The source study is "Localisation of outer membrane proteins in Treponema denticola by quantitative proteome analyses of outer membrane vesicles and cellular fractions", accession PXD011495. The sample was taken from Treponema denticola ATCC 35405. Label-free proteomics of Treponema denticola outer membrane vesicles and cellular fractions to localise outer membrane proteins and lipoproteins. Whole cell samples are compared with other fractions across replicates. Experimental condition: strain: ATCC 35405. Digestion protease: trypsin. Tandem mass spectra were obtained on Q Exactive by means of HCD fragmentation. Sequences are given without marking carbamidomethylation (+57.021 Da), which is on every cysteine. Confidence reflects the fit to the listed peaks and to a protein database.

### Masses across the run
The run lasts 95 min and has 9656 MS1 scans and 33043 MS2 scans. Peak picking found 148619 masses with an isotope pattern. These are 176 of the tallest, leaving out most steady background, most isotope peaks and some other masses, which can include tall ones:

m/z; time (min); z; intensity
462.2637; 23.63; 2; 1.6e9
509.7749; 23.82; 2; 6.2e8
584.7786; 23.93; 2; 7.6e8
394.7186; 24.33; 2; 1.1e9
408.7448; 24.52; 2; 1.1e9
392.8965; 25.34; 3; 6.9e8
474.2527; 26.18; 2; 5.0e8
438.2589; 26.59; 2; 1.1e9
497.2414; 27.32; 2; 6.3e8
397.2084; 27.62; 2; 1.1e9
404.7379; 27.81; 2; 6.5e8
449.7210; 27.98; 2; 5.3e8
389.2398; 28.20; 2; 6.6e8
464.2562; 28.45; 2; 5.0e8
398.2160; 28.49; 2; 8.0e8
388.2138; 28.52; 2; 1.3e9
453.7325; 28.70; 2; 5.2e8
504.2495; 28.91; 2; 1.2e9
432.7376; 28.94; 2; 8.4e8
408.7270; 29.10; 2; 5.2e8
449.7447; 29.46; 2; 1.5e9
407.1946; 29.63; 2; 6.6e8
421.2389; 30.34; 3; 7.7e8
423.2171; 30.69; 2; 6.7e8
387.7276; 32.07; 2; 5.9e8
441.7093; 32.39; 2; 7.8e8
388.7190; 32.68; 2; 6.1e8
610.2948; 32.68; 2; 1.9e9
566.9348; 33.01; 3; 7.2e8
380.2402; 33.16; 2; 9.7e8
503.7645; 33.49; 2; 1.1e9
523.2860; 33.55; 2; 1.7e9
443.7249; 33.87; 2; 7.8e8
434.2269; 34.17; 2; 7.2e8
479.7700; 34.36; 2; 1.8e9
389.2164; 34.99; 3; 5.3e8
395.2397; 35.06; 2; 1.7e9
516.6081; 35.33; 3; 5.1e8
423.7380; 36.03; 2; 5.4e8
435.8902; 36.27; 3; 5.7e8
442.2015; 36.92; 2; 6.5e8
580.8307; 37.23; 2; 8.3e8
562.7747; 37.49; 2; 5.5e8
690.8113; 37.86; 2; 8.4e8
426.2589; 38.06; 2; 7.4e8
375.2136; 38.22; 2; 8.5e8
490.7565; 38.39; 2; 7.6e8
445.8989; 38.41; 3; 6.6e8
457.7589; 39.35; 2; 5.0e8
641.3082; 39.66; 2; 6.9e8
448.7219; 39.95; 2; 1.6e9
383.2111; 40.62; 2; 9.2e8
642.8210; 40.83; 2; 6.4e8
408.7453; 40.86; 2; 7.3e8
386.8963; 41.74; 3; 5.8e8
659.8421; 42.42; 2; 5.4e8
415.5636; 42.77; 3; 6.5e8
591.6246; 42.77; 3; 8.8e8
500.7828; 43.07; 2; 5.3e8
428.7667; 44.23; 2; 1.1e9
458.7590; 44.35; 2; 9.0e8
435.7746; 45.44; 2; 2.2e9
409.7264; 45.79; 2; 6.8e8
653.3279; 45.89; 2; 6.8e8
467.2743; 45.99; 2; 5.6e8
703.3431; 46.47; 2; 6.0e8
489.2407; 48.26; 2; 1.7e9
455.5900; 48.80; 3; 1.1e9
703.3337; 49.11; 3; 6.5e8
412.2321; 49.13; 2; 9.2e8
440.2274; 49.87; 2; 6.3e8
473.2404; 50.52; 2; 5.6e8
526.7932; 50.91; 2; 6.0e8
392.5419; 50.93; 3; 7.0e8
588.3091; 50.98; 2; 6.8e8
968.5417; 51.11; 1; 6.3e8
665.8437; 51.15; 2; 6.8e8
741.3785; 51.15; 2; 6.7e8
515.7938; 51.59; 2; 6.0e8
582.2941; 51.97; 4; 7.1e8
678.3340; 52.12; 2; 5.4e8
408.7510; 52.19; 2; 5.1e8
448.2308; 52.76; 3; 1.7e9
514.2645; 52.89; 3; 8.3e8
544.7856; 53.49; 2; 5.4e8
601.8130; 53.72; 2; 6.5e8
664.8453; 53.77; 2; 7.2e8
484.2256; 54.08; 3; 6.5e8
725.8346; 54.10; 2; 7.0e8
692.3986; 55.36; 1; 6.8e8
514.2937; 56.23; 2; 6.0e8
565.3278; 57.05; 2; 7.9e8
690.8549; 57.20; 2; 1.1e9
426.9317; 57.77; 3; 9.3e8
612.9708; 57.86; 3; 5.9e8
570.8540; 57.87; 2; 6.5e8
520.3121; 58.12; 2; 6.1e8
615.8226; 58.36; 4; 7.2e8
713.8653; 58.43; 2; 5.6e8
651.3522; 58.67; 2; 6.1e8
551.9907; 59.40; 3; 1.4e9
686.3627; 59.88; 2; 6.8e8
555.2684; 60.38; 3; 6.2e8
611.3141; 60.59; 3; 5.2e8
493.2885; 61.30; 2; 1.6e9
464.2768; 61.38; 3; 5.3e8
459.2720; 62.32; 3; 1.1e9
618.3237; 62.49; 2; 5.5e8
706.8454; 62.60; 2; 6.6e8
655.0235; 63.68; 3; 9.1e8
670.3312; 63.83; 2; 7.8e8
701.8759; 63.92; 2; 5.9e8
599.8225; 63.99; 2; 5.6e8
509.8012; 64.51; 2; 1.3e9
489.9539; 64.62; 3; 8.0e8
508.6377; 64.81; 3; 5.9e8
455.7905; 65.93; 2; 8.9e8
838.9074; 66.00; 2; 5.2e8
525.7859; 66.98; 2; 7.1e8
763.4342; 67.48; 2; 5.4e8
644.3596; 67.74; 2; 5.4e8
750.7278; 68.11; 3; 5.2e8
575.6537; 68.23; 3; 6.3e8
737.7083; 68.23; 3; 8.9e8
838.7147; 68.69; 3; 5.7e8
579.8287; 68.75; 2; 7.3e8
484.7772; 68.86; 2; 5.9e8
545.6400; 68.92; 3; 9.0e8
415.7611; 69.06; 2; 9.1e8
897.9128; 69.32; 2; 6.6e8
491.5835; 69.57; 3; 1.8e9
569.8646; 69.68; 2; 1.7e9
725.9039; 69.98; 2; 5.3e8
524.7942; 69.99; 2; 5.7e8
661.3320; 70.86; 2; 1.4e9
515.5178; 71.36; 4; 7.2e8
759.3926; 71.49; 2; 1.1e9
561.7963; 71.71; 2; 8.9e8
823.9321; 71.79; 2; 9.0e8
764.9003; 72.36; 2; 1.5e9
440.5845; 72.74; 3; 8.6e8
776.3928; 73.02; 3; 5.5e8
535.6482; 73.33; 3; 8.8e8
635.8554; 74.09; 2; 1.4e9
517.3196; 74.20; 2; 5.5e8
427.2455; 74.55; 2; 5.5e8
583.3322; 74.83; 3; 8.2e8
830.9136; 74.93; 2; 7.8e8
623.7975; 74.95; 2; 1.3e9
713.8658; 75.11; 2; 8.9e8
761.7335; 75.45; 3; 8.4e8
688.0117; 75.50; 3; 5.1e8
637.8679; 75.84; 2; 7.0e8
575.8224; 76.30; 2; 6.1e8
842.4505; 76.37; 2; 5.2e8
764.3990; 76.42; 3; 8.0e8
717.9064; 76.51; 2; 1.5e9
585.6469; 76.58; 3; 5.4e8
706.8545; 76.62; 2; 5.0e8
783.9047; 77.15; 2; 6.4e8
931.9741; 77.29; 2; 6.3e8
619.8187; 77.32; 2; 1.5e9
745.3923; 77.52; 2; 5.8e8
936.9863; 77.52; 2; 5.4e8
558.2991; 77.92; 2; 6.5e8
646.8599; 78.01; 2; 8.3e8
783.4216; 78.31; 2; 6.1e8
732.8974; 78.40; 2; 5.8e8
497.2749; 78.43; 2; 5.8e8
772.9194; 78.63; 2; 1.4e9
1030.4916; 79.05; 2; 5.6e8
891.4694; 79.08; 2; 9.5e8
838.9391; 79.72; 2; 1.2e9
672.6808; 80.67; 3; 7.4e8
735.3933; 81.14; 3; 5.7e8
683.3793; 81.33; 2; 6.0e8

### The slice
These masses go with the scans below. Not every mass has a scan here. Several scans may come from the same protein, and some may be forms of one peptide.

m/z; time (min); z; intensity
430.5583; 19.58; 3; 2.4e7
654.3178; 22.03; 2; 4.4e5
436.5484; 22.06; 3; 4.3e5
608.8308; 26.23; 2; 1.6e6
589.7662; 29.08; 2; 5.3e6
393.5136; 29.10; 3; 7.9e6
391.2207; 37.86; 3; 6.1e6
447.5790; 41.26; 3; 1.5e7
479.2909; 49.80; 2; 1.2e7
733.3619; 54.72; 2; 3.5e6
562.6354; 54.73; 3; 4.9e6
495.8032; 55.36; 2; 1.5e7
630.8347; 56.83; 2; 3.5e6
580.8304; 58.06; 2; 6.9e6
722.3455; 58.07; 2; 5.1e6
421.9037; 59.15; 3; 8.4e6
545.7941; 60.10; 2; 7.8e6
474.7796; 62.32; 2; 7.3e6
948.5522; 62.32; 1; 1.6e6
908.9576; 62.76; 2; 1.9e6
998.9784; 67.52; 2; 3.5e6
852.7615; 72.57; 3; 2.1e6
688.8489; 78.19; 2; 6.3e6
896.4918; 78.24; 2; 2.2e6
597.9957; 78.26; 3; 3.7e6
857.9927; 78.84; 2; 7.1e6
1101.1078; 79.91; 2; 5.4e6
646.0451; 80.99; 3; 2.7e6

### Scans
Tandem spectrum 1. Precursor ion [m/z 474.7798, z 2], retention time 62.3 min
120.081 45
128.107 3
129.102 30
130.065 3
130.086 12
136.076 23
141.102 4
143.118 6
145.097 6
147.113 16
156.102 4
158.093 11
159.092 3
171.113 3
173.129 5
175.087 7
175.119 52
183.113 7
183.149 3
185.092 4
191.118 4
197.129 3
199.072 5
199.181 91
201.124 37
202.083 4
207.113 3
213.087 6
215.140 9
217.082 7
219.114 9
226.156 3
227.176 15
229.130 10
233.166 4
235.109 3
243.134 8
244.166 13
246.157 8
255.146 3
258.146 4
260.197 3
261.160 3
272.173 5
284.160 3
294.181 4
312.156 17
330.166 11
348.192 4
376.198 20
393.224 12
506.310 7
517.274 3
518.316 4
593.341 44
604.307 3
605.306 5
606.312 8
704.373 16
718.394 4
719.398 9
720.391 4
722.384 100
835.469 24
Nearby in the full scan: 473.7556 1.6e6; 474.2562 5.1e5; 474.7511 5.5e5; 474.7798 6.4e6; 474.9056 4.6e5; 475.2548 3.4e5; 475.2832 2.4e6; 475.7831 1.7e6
Peak identities:
ion	m/z
y1+ +R	175.119
y2+ +A	246.157
y3+ +F	393.224
y4+ +I	506.310
y5+ +S	593.341
y6+ +E	722.384
y7+ +I	835.469
b2+ +II	227.176
y1-NH3+	158.093
y2-NH3+	229.130
y3-NH3+	376.198
y6-H2O+	704.373
a2+	199.181
int SI-CO	173.129
int SI-H2O	183.113
int FA-CO	191.118
int ES-H2O	199.072
int SI	201.124
int IE-CO	215.140
int ES	217.082
int FA	219.114
int IF-CO	233.166
int IE	243.134
int IF	261.160
int IES-H2O	312.156
int IES	330.166
int SIF	348.192
F immonium	120.081
Hits:
- IIESIFAR, 99%
Protein: HAMP domain protein (TDE_2115, Q73KV2)

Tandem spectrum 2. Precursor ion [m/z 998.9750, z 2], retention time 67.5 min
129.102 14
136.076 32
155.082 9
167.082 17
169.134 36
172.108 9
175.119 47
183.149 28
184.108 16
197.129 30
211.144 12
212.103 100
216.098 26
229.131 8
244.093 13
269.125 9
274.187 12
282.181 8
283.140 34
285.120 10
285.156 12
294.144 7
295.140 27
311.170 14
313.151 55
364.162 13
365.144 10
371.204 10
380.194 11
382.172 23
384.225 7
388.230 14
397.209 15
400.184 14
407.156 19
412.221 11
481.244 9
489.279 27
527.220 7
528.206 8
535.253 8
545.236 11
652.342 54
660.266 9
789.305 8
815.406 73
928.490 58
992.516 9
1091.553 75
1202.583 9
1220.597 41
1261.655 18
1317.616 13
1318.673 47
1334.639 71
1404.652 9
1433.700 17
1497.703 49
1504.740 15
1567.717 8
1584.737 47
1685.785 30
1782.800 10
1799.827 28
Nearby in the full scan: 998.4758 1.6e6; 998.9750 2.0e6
Peak identities:
ion	m/z
y1+ +R	175.119
y2+ +V	274.187
y3+ +N	388.230
y4+ +T	489.279
y5+ +Y	652.342
y6+ +Y	815.406
y7+ +L	928.490
y8+ +Y	1091.553
y9+ +E	1220.597
y10+ +N	1334.639
y11+ +Y	1497.703
y12+ +S	1584.737
y13+ +T	1685.785
y14+ +N	1799.827
b2+ +VP	197.129
b3+ +N	311.170
b4+ +T	412.221
y3-NH3+	371.204
y9-H2O+	1202.583
y10-NH3+	1317.616
y12-NH3+	1567.717
y14-NH3+	1782.800
b3-NH3+	294.144
b5-H2O+	481.244
a2+	169.134
a4+	384.225
int PN-CO	184.108
int PN	212.103
int NT	216.098
int NE	244.093
int PNT-H2O	295.140
int PNT	313.151
int SYN	365.144
int PNTS	400.184
int YNE	407.156
Y immonium	136.076
Hits:
- VPNTSYNEYLYYTNVR selected as M+1, 99%
Protein: HAMP domain protein (TDE_2115, Q73KV2)

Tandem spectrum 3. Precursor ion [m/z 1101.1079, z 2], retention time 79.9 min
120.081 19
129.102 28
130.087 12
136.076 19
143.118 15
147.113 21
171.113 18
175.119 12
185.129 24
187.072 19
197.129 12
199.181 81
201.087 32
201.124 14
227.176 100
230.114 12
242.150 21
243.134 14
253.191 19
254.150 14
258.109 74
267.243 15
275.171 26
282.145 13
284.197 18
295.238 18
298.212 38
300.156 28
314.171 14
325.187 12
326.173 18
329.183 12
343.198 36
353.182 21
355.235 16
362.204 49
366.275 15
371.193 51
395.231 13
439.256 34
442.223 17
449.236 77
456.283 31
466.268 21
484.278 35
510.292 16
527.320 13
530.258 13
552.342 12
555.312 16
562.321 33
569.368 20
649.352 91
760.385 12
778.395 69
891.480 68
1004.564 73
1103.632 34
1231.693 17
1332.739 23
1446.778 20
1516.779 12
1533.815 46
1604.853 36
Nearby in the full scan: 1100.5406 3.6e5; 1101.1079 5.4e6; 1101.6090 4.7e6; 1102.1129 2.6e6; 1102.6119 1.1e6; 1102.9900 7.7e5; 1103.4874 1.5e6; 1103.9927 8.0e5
Peak identities:
ion	m/z
y1+ +K	147.113
y3+ +GA	275.171
y4+ +S	362.204
y5+ +S	449.236
y6+ +L	562.321
y7+ +S	649.352
y8+ +E	778.395
y9+ +L	891.480
y10+ +L	1004.564
y11+ +V	1103.632
y12+ +Q	1231.693
y13+ +T	1332.739
y14+ +N	1446.778
y15+ +S	1533.815
y16+ +A	1604.853
b2+ +LL	227.176
b3+ +A	298.212
b5+ +EG	484.278
y1-H2O+	129.102
y1-NH3+	130.087
y2-NH3+	201.124
y8-H2O+	760.385
y15-NH3+	1516.779
b5-H2O+	466.268
a2+	199.181
a5+	456.283
int GL-CO	143.118
int GL	171.113
int LA	185.129
int EG	187.072
int AE	201.087
int TQ	230.114
int GLA	242.150
int LE	243.134
int AEG	258.109
int EGL-H2O	282.145
int EGL	300.156
int LAE	314.171
int TQV	329.183
int LAEG	371.193
Hits:
- LLAEGLASNTQVLLESLSSGAK, 99%
Protein: HAMP domain protein (TDE_2115, Q73KV2)

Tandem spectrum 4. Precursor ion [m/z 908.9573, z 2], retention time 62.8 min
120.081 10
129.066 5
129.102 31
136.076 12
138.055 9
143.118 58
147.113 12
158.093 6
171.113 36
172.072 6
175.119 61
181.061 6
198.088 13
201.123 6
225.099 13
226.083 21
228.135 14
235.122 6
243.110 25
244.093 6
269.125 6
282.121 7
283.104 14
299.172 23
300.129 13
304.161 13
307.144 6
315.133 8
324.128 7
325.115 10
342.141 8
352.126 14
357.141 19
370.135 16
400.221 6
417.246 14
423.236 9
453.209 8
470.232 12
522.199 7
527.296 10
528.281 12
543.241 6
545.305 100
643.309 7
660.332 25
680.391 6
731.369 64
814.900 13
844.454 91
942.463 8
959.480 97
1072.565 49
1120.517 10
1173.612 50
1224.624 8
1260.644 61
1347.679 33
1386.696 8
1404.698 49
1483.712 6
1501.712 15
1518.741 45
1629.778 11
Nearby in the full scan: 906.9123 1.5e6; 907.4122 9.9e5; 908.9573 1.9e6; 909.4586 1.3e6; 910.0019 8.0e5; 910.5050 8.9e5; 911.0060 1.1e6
Peak identities:
ion	m/z
y1+ +R	175.119
y2+ +E	304.161
y3+ +L	417.246
y4+ +Q	545.305
y5+ +D	660.332
y6+ +A	731.369
y7+ +I	844.454
y8+ +D	959.480
y9+ +I	1072.565
y10+ +T	1173.612
y11+ +S	1260.644
y12+ +S	1347.679
y13+ +G	1404.698
y14+ +N	1518.741
b2+ +AV	171.113
b3+ +Q	299.172
b5+ +NG	470.232
y1-NH3+	158.093
y3-NH3+	400.221
y4-H2O+	527.296
y4-NH3+	528.281
y5-NH3+	643.309
y13-H2O+	1386.696
y14-NH3+	1501.712
y15-NH3+	1629.778
y15-H2O++	814.900
b5-NH3+	453.209
a2+	143.118
int NG	172.072
int VQ	228.135
int QN	243.110
int DQ	244.093
int QNG	300.129
int ADQ	315.133
Hits:
- AVQNGSSTIDIADQLER, 99%
Protein: YokE-like PH domain-containing protein (TDE_0806, Q73PJ3)

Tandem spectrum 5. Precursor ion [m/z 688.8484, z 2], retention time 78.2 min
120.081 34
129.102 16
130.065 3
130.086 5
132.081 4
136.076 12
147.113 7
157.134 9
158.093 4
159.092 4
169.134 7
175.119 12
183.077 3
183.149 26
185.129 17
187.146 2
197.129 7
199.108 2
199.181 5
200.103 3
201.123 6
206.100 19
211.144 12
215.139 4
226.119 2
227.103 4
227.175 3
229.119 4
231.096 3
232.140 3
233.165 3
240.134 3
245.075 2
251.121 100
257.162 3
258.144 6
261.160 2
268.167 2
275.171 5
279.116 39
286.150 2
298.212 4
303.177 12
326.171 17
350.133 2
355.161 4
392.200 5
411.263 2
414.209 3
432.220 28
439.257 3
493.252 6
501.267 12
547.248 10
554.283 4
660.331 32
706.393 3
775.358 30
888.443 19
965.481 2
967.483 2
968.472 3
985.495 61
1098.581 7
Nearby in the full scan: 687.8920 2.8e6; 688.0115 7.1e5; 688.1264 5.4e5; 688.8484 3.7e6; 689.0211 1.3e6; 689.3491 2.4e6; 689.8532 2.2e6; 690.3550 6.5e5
Peak identities:
ion	m/z
y1+ +R	175.119
y2+ +G	232.140
y3+ +A	303.177
y4+ +E	432.220
y5+ +D	547.248
y6+ +L	660.331
y7+ +D	775.358
y8+ +L	888.443
y9+ +P	985.495
y9++	493.252
y10+ +L	1098.581
b2+ +MF	279.116
b3+ +L	392.200
y1-NH3+	158.093
y3-NH3+	286.150
y4-H2O+	414.209
y9-H2O+	967.483
y9-NH3+	968.472
a2+	251.121
int LP-CO	183.149
int LD-CO	201.123
int LP	211.144
int LD	229.119
int FL-CO	233.165
int DE	245.075
int FL	261.160
int PLD	326.171
int LPLD	439.257
int PLDLD	554.283
F immonium	120.081
Hits:
- MFLPLDLDEAGR, 99%
Protein: HAMP domain protein (TDE_2115, Q73KV2)

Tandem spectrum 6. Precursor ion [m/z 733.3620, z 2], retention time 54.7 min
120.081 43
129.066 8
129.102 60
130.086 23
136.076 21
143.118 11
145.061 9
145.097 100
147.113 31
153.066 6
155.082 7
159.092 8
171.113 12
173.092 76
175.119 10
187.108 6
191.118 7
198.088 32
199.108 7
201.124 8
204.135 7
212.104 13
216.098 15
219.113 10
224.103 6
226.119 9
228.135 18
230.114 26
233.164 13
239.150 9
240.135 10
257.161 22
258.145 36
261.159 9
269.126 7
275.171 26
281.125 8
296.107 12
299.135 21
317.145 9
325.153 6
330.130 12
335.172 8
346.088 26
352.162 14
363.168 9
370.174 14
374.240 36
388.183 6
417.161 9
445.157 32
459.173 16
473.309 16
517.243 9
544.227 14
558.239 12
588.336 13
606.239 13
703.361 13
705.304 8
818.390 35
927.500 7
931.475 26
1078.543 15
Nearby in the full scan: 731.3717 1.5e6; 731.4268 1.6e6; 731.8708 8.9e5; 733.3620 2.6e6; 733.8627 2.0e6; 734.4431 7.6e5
Peak identities:
ion	m/z
y1+ +K	147.113
y2+ +Q	275.171
y3+ +V	374.240
y4+ +V	473.309
y5+ +D	588.336
y6+ +D	703.361
y7+ +D	818.390
y8+ +I	931.475
y9+ +F	1078.543
b2+ +TA	173.092
b3+ +G	230.114
b4+ +S	317.145
b5+ +A	388.183
y1-H2O+	129.102
y1-NH3+	130.086
y2-H2O+	257.161
y2-NH3+	258.145
b2-H2O+	155.082
b3-H2O+	212.104
b4-H2O+	299.135
b5-H2O+	370.174
b6-H2O+	517.243
a2+	145.097
int AG	129.066
int GS	145.061
int AF-CO	191.118
int AGS-H2O	198.088
int AGS	216.098
int AF	219.113
int VQ	228.135
int FI-CO	233.164
int FI	261.159
int DDV	330.130
int DDD	346.088
int GSAF	363.168
int DDDV	445.157
int IDDD	459.173
F immonium	120.081
Hits:
- TAGSAFIDDDVVQK, 99%
Protein: HAMP domain protein (TDE_2115, Q73KV2)

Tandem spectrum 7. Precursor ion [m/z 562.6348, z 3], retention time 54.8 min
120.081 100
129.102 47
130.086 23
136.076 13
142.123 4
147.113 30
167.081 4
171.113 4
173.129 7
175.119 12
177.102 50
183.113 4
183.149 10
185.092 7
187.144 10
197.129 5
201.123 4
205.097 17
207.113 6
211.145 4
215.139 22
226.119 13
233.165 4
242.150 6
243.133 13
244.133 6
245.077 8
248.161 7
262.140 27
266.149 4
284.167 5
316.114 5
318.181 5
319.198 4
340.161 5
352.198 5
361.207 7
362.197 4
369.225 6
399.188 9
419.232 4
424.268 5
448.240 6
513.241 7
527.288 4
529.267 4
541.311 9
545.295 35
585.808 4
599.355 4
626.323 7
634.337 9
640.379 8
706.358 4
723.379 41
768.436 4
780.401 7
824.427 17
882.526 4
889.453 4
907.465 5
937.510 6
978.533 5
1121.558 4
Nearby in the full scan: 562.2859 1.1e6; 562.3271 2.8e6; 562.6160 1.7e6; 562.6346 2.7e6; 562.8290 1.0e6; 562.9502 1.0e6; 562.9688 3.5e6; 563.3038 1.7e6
Peak identities:
ion	m/z
y1+ +K	147.113
y2+ +D	262.140
y3+ +V	361.207
y4+ +S	448.240
y5+ +P	545.295
y10++	529.267
y11++ +I	585.808
y12++ +P	634.337
b2+ +GF	205.097
b3+ +I	318.181
b4+ +T	419.232
y1-H2O+	129.102
y1-NH3+	130.086
y5-H2O+	527.288
a2+	177.102
int PS-H2O	167.081
int IG	171.113
int PI-CO	183.149
int PS	185.092
int IT-CO	187.144
int IT-H2O	197.129
int PI	211.145
int IT	215.139
int DPSV	399.188
int PIGR	424.268
F immonium	120.081
Hits:
- GFITPIGRPSDPSVDK, 99%
Protein: Branched-chain amino acid transport system II carrier protein (brnQ, Q73LH4)

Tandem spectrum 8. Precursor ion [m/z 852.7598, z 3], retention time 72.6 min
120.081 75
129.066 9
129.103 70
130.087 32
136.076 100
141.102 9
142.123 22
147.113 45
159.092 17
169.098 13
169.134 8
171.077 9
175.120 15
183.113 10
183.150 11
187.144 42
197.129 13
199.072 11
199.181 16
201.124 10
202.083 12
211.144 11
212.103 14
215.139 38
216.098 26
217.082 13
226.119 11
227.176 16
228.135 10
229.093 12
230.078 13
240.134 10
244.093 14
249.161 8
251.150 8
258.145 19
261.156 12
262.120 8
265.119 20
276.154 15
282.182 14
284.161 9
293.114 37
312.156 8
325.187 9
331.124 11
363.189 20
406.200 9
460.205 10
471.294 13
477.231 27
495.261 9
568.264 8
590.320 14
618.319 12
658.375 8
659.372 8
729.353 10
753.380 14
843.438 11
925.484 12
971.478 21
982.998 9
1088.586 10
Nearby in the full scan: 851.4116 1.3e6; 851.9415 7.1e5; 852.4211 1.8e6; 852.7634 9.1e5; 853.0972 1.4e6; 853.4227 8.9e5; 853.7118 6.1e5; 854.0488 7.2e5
Peak identities:
ion	m/z
y1+ +K	147.113
y2+ +E	276.154
y3+ +S	363.189
y4+ +N	477.231
y5+ +I	590.320
y6+ +Y	753.380
y15++	925.484
y16++ +D	982.998
b2+ +IT	215.139
y1-H2O+	129.103
y1-NH3+	130.087
y2-H2O+	258.145
y4-NH3+	460.205
y14-NH3++	843.438
b2-H2O+	197.129
b3-H2O+	312.156
a2+	187.144
int TD-H2O	199.072
int LL-CO	199.181
int NS	202.083
int PN	212.103
int TD	217.082
int LL	227.176
int NL	228.135
int NN	229.093
int DN	230.078
int NF	262.120
int PNL	325.187
int TDN	331.124
F immonium	120.081
Y immonium	136.076
Hits:
- ITDNFDFNNQRPNLLYINSEK selected as M+1, 90%
Protein: HAMP domain protein (TDE_2115, Q73KV2)

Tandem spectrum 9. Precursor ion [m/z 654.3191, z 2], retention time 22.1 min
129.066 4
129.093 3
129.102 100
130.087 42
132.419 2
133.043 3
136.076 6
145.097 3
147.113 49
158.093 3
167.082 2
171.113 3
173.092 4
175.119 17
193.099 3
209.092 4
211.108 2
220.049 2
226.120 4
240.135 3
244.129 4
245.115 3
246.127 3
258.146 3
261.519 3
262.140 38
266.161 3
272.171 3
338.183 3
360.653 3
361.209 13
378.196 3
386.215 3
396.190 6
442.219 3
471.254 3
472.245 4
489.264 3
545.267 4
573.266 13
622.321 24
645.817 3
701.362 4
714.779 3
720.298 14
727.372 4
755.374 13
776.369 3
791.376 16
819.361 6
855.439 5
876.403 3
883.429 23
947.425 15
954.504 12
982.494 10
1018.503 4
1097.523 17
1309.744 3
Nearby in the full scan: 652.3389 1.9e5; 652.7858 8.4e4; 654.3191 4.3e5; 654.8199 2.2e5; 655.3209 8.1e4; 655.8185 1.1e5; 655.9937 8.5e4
Peak identities:
ion	m/z
y1+ +K	147.113
y2+ +D	262.140
y3+ +V	361.209
y4+ +Q	489.264
b2+ +AT	173.092
b5+ +ERD	573.266
b6+ +M(+15.99)	720.298
b6++	360.653
b7+ +V	819.361
b8+ +Q	947.425
y1-H2O+	129.102
y1-NH3+	130.087
y2-H2O+	244.129
y2-NH3+	245.115
y4-H2O+	471.254
y4-NH3+	472.245
b7-CH4SO+	755.374
b8-CH4SO+	883.429
b9-CH4SO+	982.494
b10-CH4SO+	1097.523
a2+	145.097
a5+	545.267
a7+	791.376
prec-CH4SO++	622.321
Hits:
- ATERDM(+15.99)VQVDK, 99%
Protein: HAMP domain protein (TDE_2115, Q73KV2)

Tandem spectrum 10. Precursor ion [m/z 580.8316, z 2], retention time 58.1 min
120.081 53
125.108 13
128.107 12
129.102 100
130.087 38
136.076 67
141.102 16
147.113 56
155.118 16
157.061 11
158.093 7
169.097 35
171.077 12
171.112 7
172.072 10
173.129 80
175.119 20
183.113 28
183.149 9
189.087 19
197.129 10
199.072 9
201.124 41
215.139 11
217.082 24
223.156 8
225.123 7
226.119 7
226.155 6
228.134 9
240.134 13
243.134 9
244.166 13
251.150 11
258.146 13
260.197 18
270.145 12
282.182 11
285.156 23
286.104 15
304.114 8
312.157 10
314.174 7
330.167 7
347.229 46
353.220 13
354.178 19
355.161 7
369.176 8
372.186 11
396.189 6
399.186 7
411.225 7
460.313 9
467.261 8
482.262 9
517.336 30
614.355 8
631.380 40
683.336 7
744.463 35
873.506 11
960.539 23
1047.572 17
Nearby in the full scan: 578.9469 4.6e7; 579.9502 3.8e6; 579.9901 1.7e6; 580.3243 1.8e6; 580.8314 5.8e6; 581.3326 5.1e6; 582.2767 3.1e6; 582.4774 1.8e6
Peak identities:
ion	m/z
y1+ +K	147.113
y2+ +I	260.197
y3+ +S	347.229
y4+ +L	460.313
y5+ +G	517.336
y6+ +N	631.380
y7+ +L	744.463
y8+ +E	873.506
y9+ +S	960.539
y10+ +S	1047.572
b2+ +LS	201.124
y1-H2O+	129.102
y1-NH3+	130.087
y6-NH3+	614.355
b2-H2O+	183.113
b3-H2O+	270.145
b4-H2O+	399.186
b7-H2O+	683.336
a2+	173.129
int GL	171.112
int NG	172.072
int SE-CO	189.087
int SE-H2O	199.072
int EL-CO	215.139
int SE	217.082
int EL-H2O	225.123
int LN	228.134
int GLS-H2O	240.134
int EL	243.134
int GLS	258.146
int LNG	285.156
int SSE-H2O	286.104
int SSE	304.114
int SEL-H2O	312.157
int SEL	330.167
int NGLS	372.186
Hits:
- LSSELNGLSIK, 99%
Protein: HAMP domain protein (TDE_2115, Q73KV2)

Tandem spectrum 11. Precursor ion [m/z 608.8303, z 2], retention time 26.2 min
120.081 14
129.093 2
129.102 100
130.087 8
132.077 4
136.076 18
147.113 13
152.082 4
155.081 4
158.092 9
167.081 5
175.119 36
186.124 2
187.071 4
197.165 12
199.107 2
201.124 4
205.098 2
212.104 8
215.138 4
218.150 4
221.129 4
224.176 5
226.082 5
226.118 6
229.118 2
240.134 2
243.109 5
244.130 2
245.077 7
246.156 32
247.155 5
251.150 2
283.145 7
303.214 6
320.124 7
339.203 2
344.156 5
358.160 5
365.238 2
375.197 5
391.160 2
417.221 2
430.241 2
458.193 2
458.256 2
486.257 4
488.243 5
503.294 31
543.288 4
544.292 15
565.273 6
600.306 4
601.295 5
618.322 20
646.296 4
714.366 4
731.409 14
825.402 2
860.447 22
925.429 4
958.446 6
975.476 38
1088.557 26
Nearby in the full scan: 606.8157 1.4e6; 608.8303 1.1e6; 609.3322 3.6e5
Peak identities:
ion	m/z
y1+ +R	175.119
y2+ +A	246.156
y3+ +E	375.197
y4+ +K	503.294
y5+ +D	618.322
y6+ +I	731.409
y7+ +E	860.447
y8+ +D	975.476
y8++	488.243
y9+ +L	1088.557
b4+	486.257
b6+ +ID	714.366
y1-NH3+	158.092
y5-NH3+	601.295
y8-NH3+	958.446
b2-H2O+	224.176
b3-H2O+	339.203
int LD-CO	201.124
int LD	229.118
int DK	244.130
int DE	245.077
int LDE	358.160
Hits:
- KLDEIDKEAR, 99%
Protein: HAMP domain protein (TDE_2115, Q73KV2)

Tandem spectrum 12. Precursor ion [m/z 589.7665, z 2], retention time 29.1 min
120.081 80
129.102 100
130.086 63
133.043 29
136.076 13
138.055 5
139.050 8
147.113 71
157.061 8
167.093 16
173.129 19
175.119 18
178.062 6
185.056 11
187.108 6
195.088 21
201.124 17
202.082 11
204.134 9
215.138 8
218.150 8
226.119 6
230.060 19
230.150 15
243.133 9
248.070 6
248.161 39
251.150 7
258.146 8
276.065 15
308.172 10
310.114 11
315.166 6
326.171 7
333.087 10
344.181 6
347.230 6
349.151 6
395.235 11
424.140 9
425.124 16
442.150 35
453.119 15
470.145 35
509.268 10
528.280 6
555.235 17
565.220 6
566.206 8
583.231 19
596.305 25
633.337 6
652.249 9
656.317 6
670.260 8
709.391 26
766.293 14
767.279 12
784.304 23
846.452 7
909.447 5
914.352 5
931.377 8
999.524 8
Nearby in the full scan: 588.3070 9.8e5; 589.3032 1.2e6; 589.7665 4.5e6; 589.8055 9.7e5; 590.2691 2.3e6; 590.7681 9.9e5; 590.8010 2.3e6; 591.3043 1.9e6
Peak identities:
ion	m/z
y1+ +K	147.113
y2+ +T	248.161
y4+ +NF	509.268
y5+ +S	596.305
y6+ +L	709.391
y7+ +H	846.452
b2+ +CD	276.065
b3+ +G	333.087
b4+ +H	470.145
b5+ +L	583.231
b6+ +S	670.260
b7+ +N	784.304
b8+ +F	931.377
y1-H2O+	129.102
y1-NH3+	130.086
y2-H2O+	230.150
b5-H2O+	565.220
b6-H2O+	652.249
b7-H2O+	766.293
b7-NH3+	767.279
b8-NH3+	914.352
a1+	133.043
a2+	248.070
a4+	442.150
a5+	555.235
int GH-CO	167.093
int LS-CO	173.129
int GH	195.088
int LS	201.124
int SN	202.082
int HL	251.150
int GHL	308.172
int DGH	310.114
int LSN	315.166
int SNF	349.151
F immonium	120.081
Hits:
- CDGHLSNFTK, 99%
Protein: Branched-chain amino acid transport system II carrier protein (brnQ, Q73LH4)

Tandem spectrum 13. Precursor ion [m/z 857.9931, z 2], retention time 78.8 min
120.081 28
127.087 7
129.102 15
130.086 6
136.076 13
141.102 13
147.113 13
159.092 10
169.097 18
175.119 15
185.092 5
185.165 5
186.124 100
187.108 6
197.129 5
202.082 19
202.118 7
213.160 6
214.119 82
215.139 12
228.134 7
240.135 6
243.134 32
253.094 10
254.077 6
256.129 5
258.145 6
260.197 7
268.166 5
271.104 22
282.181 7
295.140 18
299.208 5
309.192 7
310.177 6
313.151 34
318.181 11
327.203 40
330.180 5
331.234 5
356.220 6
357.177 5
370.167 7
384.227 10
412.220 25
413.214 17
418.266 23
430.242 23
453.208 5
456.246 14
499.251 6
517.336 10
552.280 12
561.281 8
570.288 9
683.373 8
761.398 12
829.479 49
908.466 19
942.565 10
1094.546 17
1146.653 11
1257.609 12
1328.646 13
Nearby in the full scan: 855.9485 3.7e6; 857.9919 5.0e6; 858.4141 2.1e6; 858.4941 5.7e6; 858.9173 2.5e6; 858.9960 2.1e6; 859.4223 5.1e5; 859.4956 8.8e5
Peak identities:
ion	m/z
y1+ +K	147.113
y2+ +L	260.197
y3+ +A	331.234
y4+ +S	418.266
y5+ +V	517.336
y8+ +PSQ	829.479
y9+ +L	942.565
y11+ +GF	1146.653
b2+ +NV	214.119
b3+ +L	327.203
b4+ +E	456.246
y1-H2O+	129.102
y1-NH3+	130.086
b3-H2O+	309.192
b3-NH3+	310.177
a2+	186.124
a3+	299.208
int VS-H2O	169.097
int PS	185.092
int VL-CO	185.165
int VS	187.108
int VL	213.160
int LE-CO	215.139
int QV	228.134
int VSA-H2O	240.135
int LE	243.134
int VSA	258.145
int PSQ-H2O	295.140
int PSQ	313.151
int LGF	318.181
int LEL	356.220
int PSQV	412.220
int PSQVS	499.251
int PSQVSA	570.288
F immonium	120.081
Hits:
- NVLELGFLPSQVSALK, 99%
Protein: HAMP domain protein (TDE_2115, Q73KV2)

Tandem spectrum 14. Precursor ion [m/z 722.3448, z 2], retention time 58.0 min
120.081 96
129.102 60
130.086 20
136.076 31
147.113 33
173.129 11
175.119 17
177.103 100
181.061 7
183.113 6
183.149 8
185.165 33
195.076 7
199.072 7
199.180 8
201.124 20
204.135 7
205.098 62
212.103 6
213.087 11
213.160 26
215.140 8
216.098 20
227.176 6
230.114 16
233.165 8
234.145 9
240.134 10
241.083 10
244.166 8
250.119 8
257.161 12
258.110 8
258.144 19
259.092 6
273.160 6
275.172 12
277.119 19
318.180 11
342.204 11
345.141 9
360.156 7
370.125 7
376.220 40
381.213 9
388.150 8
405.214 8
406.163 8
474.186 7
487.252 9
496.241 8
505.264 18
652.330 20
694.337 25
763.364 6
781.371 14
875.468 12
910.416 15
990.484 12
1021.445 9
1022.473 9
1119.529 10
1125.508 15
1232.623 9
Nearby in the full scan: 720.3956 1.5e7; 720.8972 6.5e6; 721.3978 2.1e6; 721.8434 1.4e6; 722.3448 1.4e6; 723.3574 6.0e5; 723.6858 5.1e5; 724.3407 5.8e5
Peak identities:
ion	m/z
y1+ +K	147.113
y2+ +Q	275.172
y3+ +T	376.220
y4+ +E	505.264
y5+ +F	652.330
y6+ +E	781.371
y7+ +E	910.416
y9+ +SQ	1125.508
b2+ +GF	205.098
b3+ +L	318.180
b4+ +S	405.214
y1-H2O+	129.102
y1-NH3+	130.086
y2-H2O+	257.161
y2-NH3+	258.144
y4-H2O+	487.252
y6-H2O+	763.364
y8-NH3+	1021.445
a2+	177.103
int LS-CO	173.129
int LS-H2O	183.113
int LS	201.124
int TQ-H2O	212.103
int SQ	216.098
int TQ	230.114
int EE-H2O	241.083
int QE	258.110
int EE	259.092
int EF	277.119
int SQE	345.141
int EEF-H2O	388.150
int EEF	406.163
int SQEE	474.186
F immonium	120.081
Hits:
- GFLSQEEFETQK selected as M+1, 99%
Protein: YokE-like PH domain-containing protein (TDE_0806, Q73PJ3)

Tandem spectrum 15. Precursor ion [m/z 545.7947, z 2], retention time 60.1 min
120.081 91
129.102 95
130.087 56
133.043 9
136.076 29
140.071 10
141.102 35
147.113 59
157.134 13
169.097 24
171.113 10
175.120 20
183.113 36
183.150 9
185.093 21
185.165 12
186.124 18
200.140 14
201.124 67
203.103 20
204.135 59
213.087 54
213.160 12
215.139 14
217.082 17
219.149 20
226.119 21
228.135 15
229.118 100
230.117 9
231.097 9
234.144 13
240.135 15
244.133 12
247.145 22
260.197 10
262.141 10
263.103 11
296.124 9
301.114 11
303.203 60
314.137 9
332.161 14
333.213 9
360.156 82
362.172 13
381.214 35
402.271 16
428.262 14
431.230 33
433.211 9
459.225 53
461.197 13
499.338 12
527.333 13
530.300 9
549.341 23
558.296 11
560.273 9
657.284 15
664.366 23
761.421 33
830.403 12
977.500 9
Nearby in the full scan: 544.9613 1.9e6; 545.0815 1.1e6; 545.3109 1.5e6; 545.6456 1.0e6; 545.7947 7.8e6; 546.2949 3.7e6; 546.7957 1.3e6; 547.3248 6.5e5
Peak identities:
ion	m/z
y1+ +K	147.113
y2+ +G	204.135
y3+ +V	303.203
y4+ +V	402.271
y5+ +F	549.341
y6+ +D	664.366
y7+ +P	761.421
y7++	381.214
y9+ +DT	977.500
b2+ +ID	229.118
y1-H2O+	129.102
y1-NH3+	130.087
y2-H2O+	186.124
a2+	201.124
int DTP-H2O	296.124
int DTP	314.137
int PDF	360.156
int DFV	362.172
int PDFV	459.225
int PDFVV	558.296
F immonium	120.081
Hits:
- IDTPDFVVGK, 99%
Protein: HAMP domain protein (TDE_2115, Q73KV2)

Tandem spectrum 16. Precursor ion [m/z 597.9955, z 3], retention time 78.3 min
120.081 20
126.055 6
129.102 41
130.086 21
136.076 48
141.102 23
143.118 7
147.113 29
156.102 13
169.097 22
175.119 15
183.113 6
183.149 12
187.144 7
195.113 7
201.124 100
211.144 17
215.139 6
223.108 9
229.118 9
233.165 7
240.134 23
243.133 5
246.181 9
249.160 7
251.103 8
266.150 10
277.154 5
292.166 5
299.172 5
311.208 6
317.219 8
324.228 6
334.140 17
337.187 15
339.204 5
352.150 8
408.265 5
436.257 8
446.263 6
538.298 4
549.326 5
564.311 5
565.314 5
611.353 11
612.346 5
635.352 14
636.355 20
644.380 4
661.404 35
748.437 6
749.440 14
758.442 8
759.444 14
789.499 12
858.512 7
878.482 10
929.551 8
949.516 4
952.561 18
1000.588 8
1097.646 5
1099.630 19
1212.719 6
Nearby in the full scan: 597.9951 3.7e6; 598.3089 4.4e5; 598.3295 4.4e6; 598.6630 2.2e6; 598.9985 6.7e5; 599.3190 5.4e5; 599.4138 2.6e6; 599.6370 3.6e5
Peak identities:
ion	m/z
y1+ +R	175.119
y5+	661.404
y6+ +K	789.499
y7+ +Y	952.561
y8+ +F	1099.630
y9+ +L	1212.719
b2+ +DI	229.118
y5-NH3+	644.380
a2+	201.124
int PIL	324.228
int TSY-H2O	334.140
int TSY	352.150
F immonium	120.081
Y immonium	136.076
Hits:
- DITSYLFYKPILYR, 99%
Protein: HAMP domain protein (TDE_2115, Q73KV2)

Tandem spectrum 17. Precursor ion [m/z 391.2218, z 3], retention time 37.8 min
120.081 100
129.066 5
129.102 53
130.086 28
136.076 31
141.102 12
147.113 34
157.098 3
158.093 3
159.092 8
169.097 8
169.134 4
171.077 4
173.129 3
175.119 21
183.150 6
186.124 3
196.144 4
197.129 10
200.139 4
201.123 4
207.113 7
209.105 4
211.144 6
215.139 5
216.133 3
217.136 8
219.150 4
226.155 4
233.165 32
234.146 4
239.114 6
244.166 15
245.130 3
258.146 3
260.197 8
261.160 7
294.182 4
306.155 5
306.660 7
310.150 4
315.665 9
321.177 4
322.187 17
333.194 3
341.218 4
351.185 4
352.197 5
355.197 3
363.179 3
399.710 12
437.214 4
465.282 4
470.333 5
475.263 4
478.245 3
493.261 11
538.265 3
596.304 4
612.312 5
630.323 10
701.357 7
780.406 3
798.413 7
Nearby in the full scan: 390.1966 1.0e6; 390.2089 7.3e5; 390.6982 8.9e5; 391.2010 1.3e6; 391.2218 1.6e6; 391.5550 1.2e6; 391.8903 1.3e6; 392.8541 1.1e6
Peak identities:
ion	m/z
y1+ +K	147.113
y2+ +S	234.146
y3+ +S	321.177
y5+ +TA	493.261
y6+ +H	630.323
y6++	315.665
y7+ +A	701.357
y7++	351.185
y8+ +P	798.413
y8++	399.710
b2+ +IF	261.160
y1-H2O+	129.102
y1-NH3+	130.086
y2-H2O+	216.133
y6-H2O+	612.312
y6-H2O++	306.660
y8-H2O+	780.406
a2+	233.165
int PA-CO	141.102
int PA	169.097
int LP-CO	183.150
int AH	209.105
int LP	211.144
int HT	239.114
int PAH	306.155
int AHT	310.150
int PAHTA	478.245
F immonium	120.081
Hits:
- IFLPAHTASSK, 99%
Protein: HAMP domain protein (TDE_2115, Q73KV2)

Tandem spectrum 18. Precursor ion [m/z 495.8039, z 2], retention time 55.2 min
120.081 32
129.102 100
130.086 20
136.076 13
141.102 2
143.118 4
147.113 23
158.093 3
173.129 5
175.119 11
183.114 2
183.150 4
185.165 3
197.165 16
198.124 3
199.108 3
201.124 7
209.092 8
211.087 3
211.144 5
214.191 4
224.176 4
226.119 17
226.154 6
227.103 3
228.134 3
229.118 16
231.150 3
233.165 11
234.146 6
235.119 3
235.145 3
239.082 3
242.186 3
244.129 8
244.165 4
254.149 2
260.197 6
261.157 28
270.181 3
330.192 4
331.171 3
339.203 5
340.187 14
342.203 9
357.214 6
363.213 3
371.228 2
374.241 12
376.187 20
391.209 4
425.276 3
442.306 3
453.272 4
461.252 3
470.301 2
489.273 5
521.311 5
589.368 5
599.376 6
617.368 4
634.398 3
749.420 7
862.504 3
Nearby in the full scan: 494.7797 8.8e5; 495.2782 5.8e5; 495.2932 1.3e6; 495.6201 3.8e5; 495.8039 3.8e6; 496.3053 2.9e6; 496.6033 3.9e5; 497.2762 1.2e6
Peak identities:
ion	m/z
y1+ +K	147.113
y2+ +N	261.157
y3+ +L	374.241
y4+ +F	521.311
y5+ +L	634.398
y6+ +D	749.420
y7+ +I	862.504
b2+ +KI	242.186
b3+ +D	357.214
b4+ +L	470.301
b5+ +F	617.368
y1-H2O+	129.102
y1-NH3+	130.086
y2-NH3+	244.129
b2-H2O+	224.176
b3-H2O+	339.203
b3-NH3+	340.187
b4-NH3+	453.272
a2+	214.191
a4+	442.306
a5+	589.368
int IDL	342.203
int DLF	376.187
int IDLF	489.273
F immonium	120.081
Hits:
- KIDLFLNK, 99%
Protein: HAMP domain protein (TDE_2115, Q73KV2)

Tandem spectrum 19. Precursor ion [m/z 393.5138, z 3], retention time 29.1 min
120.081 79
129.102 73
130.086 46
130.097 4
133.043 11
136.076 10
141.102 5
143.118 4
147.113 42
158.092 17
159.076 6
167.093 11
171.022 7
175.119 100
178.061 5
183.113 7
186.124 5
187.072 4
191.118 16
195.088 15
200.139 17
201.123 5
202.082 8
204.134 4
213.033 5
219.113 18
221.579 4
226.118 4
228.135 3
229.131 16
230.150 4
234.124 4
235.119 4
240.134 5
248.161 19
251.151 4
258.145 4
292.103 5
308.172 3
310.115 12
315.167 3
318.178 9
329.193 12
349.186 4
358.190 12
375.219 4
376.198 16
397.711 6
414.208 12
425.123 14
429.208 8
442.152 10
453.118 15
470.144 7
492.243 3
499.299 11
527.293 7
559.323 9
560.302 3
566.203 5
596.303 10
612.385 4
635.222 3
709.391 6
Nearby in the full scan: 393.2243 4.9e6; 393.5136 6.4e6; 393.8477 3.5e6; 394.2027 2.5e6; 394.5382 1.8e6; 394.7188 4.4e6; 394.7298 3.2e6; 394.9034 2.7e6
The same neutral mass as scan 12, in a different charge state and at about the same time. Recurring here: scan 12's b4+, y1+, y2+, y5+ and y6+.
Peak identities:
ion	m/z
y1+ +K	147.113
y2+ +T	248.161
y5+ +SNF	596.303
y6+ +L	709.391
b4+	470.144
y1-H2O+	129.102
y1-NH3+	130.086
y2-H2O+	230.150
y4-NH3+	492.243
a1+	133.043
a4+	442.152
int GHL	308.172
int DGH	310.115
int LSN	315.167
F immonium	120.081
Hits:
- CDGHLSNFTK, 90%
Protein: Branched-chain amino acid transport system II carrier protein (brnQ, Q73LH4)

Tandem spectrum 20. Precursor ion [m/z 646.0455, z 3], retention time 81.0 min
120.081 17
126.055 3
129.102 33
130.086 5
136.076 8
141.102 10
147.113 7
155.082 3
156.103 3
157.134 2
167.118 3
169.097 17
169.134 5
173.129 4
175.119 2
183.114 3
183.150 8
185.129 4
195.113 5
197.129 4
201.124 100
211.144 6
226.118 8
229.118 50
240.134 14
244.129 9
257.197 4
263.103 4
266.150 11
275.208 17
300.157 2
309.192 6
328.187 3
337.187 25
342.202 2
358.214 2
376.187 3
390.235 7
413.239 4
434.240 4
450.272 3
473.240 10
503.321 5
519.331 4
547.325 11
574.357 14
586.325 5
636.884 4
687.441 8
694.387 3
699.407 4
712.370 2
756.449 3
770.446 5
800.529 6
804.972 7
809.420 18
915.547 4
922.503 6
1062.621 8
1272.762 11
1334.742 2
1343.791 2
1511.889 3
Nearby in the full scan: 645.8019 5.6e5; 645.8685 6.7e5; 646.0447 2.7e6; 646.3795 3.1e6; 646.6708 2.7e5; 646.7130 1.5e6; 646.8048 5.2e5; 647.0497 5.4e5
Peak identities:
ion	m/z
y1+ +K	147.113
y2+ +K	275.208
y3+ +D	390.235
y4+ +L	503.321
y5+ +A	574.357
y6+ +L	687.441
y7+ +L	800.529
y8+ +D	915.547
y9+ +F	1062.621
y11+ +PI	1272.762
y11++	636.884
y12+ +A	1343.791
y14+ +PA	1511.889
y14++	756.449
y15++ +P	804.972
b2+ +DI	229.118
b3+ +V	328.187
y1-H2O+	129.102
y1-NH3+	130.086
y2-H2O+	257.197
y13-NH3++	699.407
a2+	201.124
int PA-CO	141.102
int LA-CO	157.134
int PP-CO	167.118
int PA	169.097
int VP-CO	169.134
int PI-CO	183.150
int LA	185.129
int PP	195.113
int VP	197.129
int PI	211.144
int PAA	240.134
int DK	244.129
int FD	263.103
int PPA	266.150
int ALD	300.157
int PPAA	337.187
int DLL	342.202
int PIF	358.214
int IFD	376.187
int DLLA	413.239
int PPAAP	434.240
int PAAPI	450.272
int PIFD	473.240
int PPAAPI	547.325
int PIFDL	586.325
F immonium	120.081
Hits:
- DIVPPAAPIFDLLALDKK, 99%
Protein: HAMP domain protein (TDE_2115, Q73KV2)

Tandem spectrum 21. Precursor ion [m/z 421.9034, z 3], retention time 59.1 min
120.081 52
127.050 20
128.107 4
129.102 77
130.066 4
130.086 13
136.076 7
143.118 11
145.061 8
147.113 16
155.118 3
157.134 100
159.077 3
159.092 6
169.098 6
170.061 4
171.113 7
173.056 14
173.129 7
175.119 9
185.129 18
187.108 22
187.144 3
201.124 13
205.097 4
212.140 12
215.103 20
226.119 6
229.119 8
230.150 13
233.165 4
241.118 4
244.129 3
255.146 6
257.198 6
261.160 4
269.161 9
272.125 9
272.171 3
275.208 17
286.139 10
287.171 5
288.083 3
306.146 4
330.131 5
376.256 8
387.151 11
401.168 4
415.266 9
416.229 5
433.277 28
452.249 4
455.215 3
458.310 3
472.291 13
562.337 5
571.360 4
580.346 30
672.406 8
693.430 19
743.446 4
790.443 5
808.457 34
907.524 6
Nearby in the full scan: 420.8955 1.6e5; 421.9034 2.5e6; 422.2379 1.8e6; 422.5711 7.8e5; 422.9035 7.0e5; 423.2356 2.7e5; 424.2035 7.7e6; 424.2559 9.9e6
Peak identities:
ion	m/z
y1+ +K	147.113
y2+ +K	275.208
y3+ +T	376.256
y4+ +G	433.277
y5+ +F	580.346
y6+ +L	693.430
y7+ +D	808.457
y8+ +V	907.524
b2+ +AL	185.129
y1-H2O+	129.102
y1-NH3+	130.086
y2-H2O+	257.198
y4-H2O+	415.266
y5-H2O+	562.337
y7-H2O+	790.443
a2+	157.134
prec-NH3+++	416.229
int LG-CO	143.118
int GD-CO	145.061
int GT	159.077
int LG	171.113
int GD	173.056
int DV-CO	187.108
int DL-CO	201.124
int FG	205.097
int TK-H2O	212.140
int DV	215.103
int DL	229.119
int TK	230.150
int LF-CO	233.165
int LF	261.160
int GTK-H2O	269.161
int GDV	272.125
int LGD	286.139
int GTK	287.171
int FGT	306.146
int DVD	330.131
int GDVD	387.151
F immonium	120.081
Hits:
- ALGDVDLFGTKK, 99%
Protein: YokE-like PH domain-containing protein (TDE_0806, Q73PJ3)

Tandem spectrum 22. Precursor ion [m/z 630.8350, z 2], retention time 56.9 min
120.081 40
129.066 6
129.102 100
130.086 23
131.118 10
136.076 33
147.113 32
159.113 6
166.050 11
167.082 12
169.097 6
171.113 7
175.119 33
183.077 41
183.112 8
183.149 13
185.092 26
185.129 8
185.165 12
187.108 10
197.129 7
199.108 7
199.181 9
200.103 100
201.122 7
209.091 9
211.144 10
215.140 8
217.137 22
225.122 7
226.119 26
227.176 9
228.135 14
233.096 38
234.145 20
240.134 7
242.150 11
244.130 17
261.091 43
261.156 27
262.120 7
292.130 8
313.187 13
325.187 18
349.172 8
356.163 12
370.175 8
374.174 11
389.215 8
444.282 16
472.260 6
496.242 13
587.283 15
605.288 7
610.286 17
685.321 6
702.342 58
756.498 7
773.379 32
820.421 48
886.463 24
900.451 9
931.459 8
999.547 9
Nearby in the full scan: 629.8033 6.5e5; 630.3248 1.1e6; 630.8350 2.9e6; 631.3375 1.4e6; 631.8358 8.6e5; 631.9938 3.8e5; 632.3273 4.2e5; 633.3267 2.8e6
Peak identities:
ion	m/z
y1+ +K	147.113
y2+ +S	234.145
y3+ +D	349.172
y4+ +F	496.242
y5+ +N	610.286
y7+ +PL	820.421
b2+ +AQ	200.103
b3+ +L	313.187
y1-H2O+	129.102
y1-NH3+	130.086
y8-NH3+	931.459
b2-NH3+	183.077
int PLN	325.187
int PLNFD	587.283
F immonium	120.081
Hits:
- AQLQPLNFDSK, 99%
Protein: HAMP domain protein (TDE_2115, Q73KV2)

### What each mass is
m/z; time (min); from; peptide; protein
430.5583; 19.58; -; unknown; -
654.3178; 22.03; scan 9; ATERDM(+15.99)VQVDK; HAMP domain protein (Q73KV2)
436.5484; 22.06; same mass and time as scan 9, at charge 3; ATERDM(+15.99)VQVDK; HAMP domain protein (Q73KV2)
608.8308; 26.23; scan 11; KLDEIDKEAR; HAMP domain protein (Q73KV2)
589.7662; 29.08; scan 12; CDGHLSNFTK; brnQ
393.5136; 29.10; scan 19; CDGHLSNFTK; brnQ
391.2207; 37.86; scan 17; IFLPAHTASSK; HAMP domain protein (Q73KV2)
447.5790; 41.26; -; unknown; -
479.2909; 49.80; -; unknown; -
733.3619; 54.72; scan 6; TAGSAFIDDDVVQK; HAMP domain protein (Q73KV2)
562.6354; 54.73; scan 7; GFITPIGRPSDPSVDK; brnQ
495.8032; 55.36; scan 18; KIDLFLNK; HAMP domain protein (Q73KV2)
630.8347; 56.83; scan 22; AQLQPLNFDSK; HAMP domain protein (Q73KV2)
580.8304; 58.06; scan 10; LSSELNGLSIK; HAMP domain protein (Q73KV2)
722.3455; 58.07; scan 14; GFLSQEEFETQK selected as M+1; YokE-like PH domain-containing protein (Q73PJ3)
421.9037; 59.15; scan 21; ALGDVDLFGTKK; YokE-like PH domain-containing protein (Q73PJ3)
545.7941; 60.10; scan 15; IDTPDFVVGK; HAMP domain protein (Q73KV2)
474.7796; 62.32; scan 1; IIESIFAR; HAMP domain protein (Q73KV2)
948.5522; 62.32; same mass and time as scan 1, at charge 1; IIESIFAR; HAMP domain protein (Q73KV2)
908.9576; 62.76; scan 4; AVQNGSSTIDIADQLER; YokE-like PH domain-containing protein (Q73PJ3)
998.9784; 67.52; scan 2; VPNTSYNEYLYYTNVR selected as M+1; HAMP domain protein (Q73KV2)
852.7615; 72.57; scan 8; ITDNFDFNNQRPNLLYINSEK selected as M+1; HAMP domain protein (Q73KV2)
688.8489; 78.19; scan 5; MFLPLDLDEAGR; HAMP domain protein (Q73KV2)
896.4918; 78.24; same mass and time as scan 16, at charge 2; DITSYLFYKPILYR; HAMP domain protein (Q73KV2)
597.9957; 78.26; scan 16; DITSYLFYKPILYR; HAMP domain protein (Q73KV2)
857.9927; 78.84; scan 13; NVLELGFLPSQVSALK; HAMP domain protein (Q73KV2)
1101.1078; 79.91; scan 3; LLAEGLASNTQVLLESLSSGAK; HAMP domain protein (Q73KV2)
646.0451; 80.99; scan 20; DIVPPAAPIFDLLALDKK; HAMP domain protein (Q73KV2)

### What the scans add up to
- Scans 1, 2, 3, 5, 6, 8, 9, 10, 11, 13, 15, 16, 17, 18, 20 and 22: 16 peptides of HAMP domain protein (TDE_2115, Q73KV2). These scans cover residues 195-205, 243-263, 391-401, 485-502, 551-564, 846-867, 874-889, 923-932, 946-955, 1001-1011, 1027-1040, 1168-1179, 1407-1414, 1464-1482 and 1495-1510 of its 1526 residues.
- Scans 4, 14 and 21: 3 peptides of YokE-like PH domain-containing protein (TDE_0806, Q73PJ3). These scans cover residues 13-24, 141-157 and 165-176 of its 182 residues.
- Scans 7, 12 and 19: 2 peptides of Branched-chain amino acid transport system II carrier protein (brnQ, Q73LH4). These scans cover residues 64-73 and 161-176 of its 462 residues.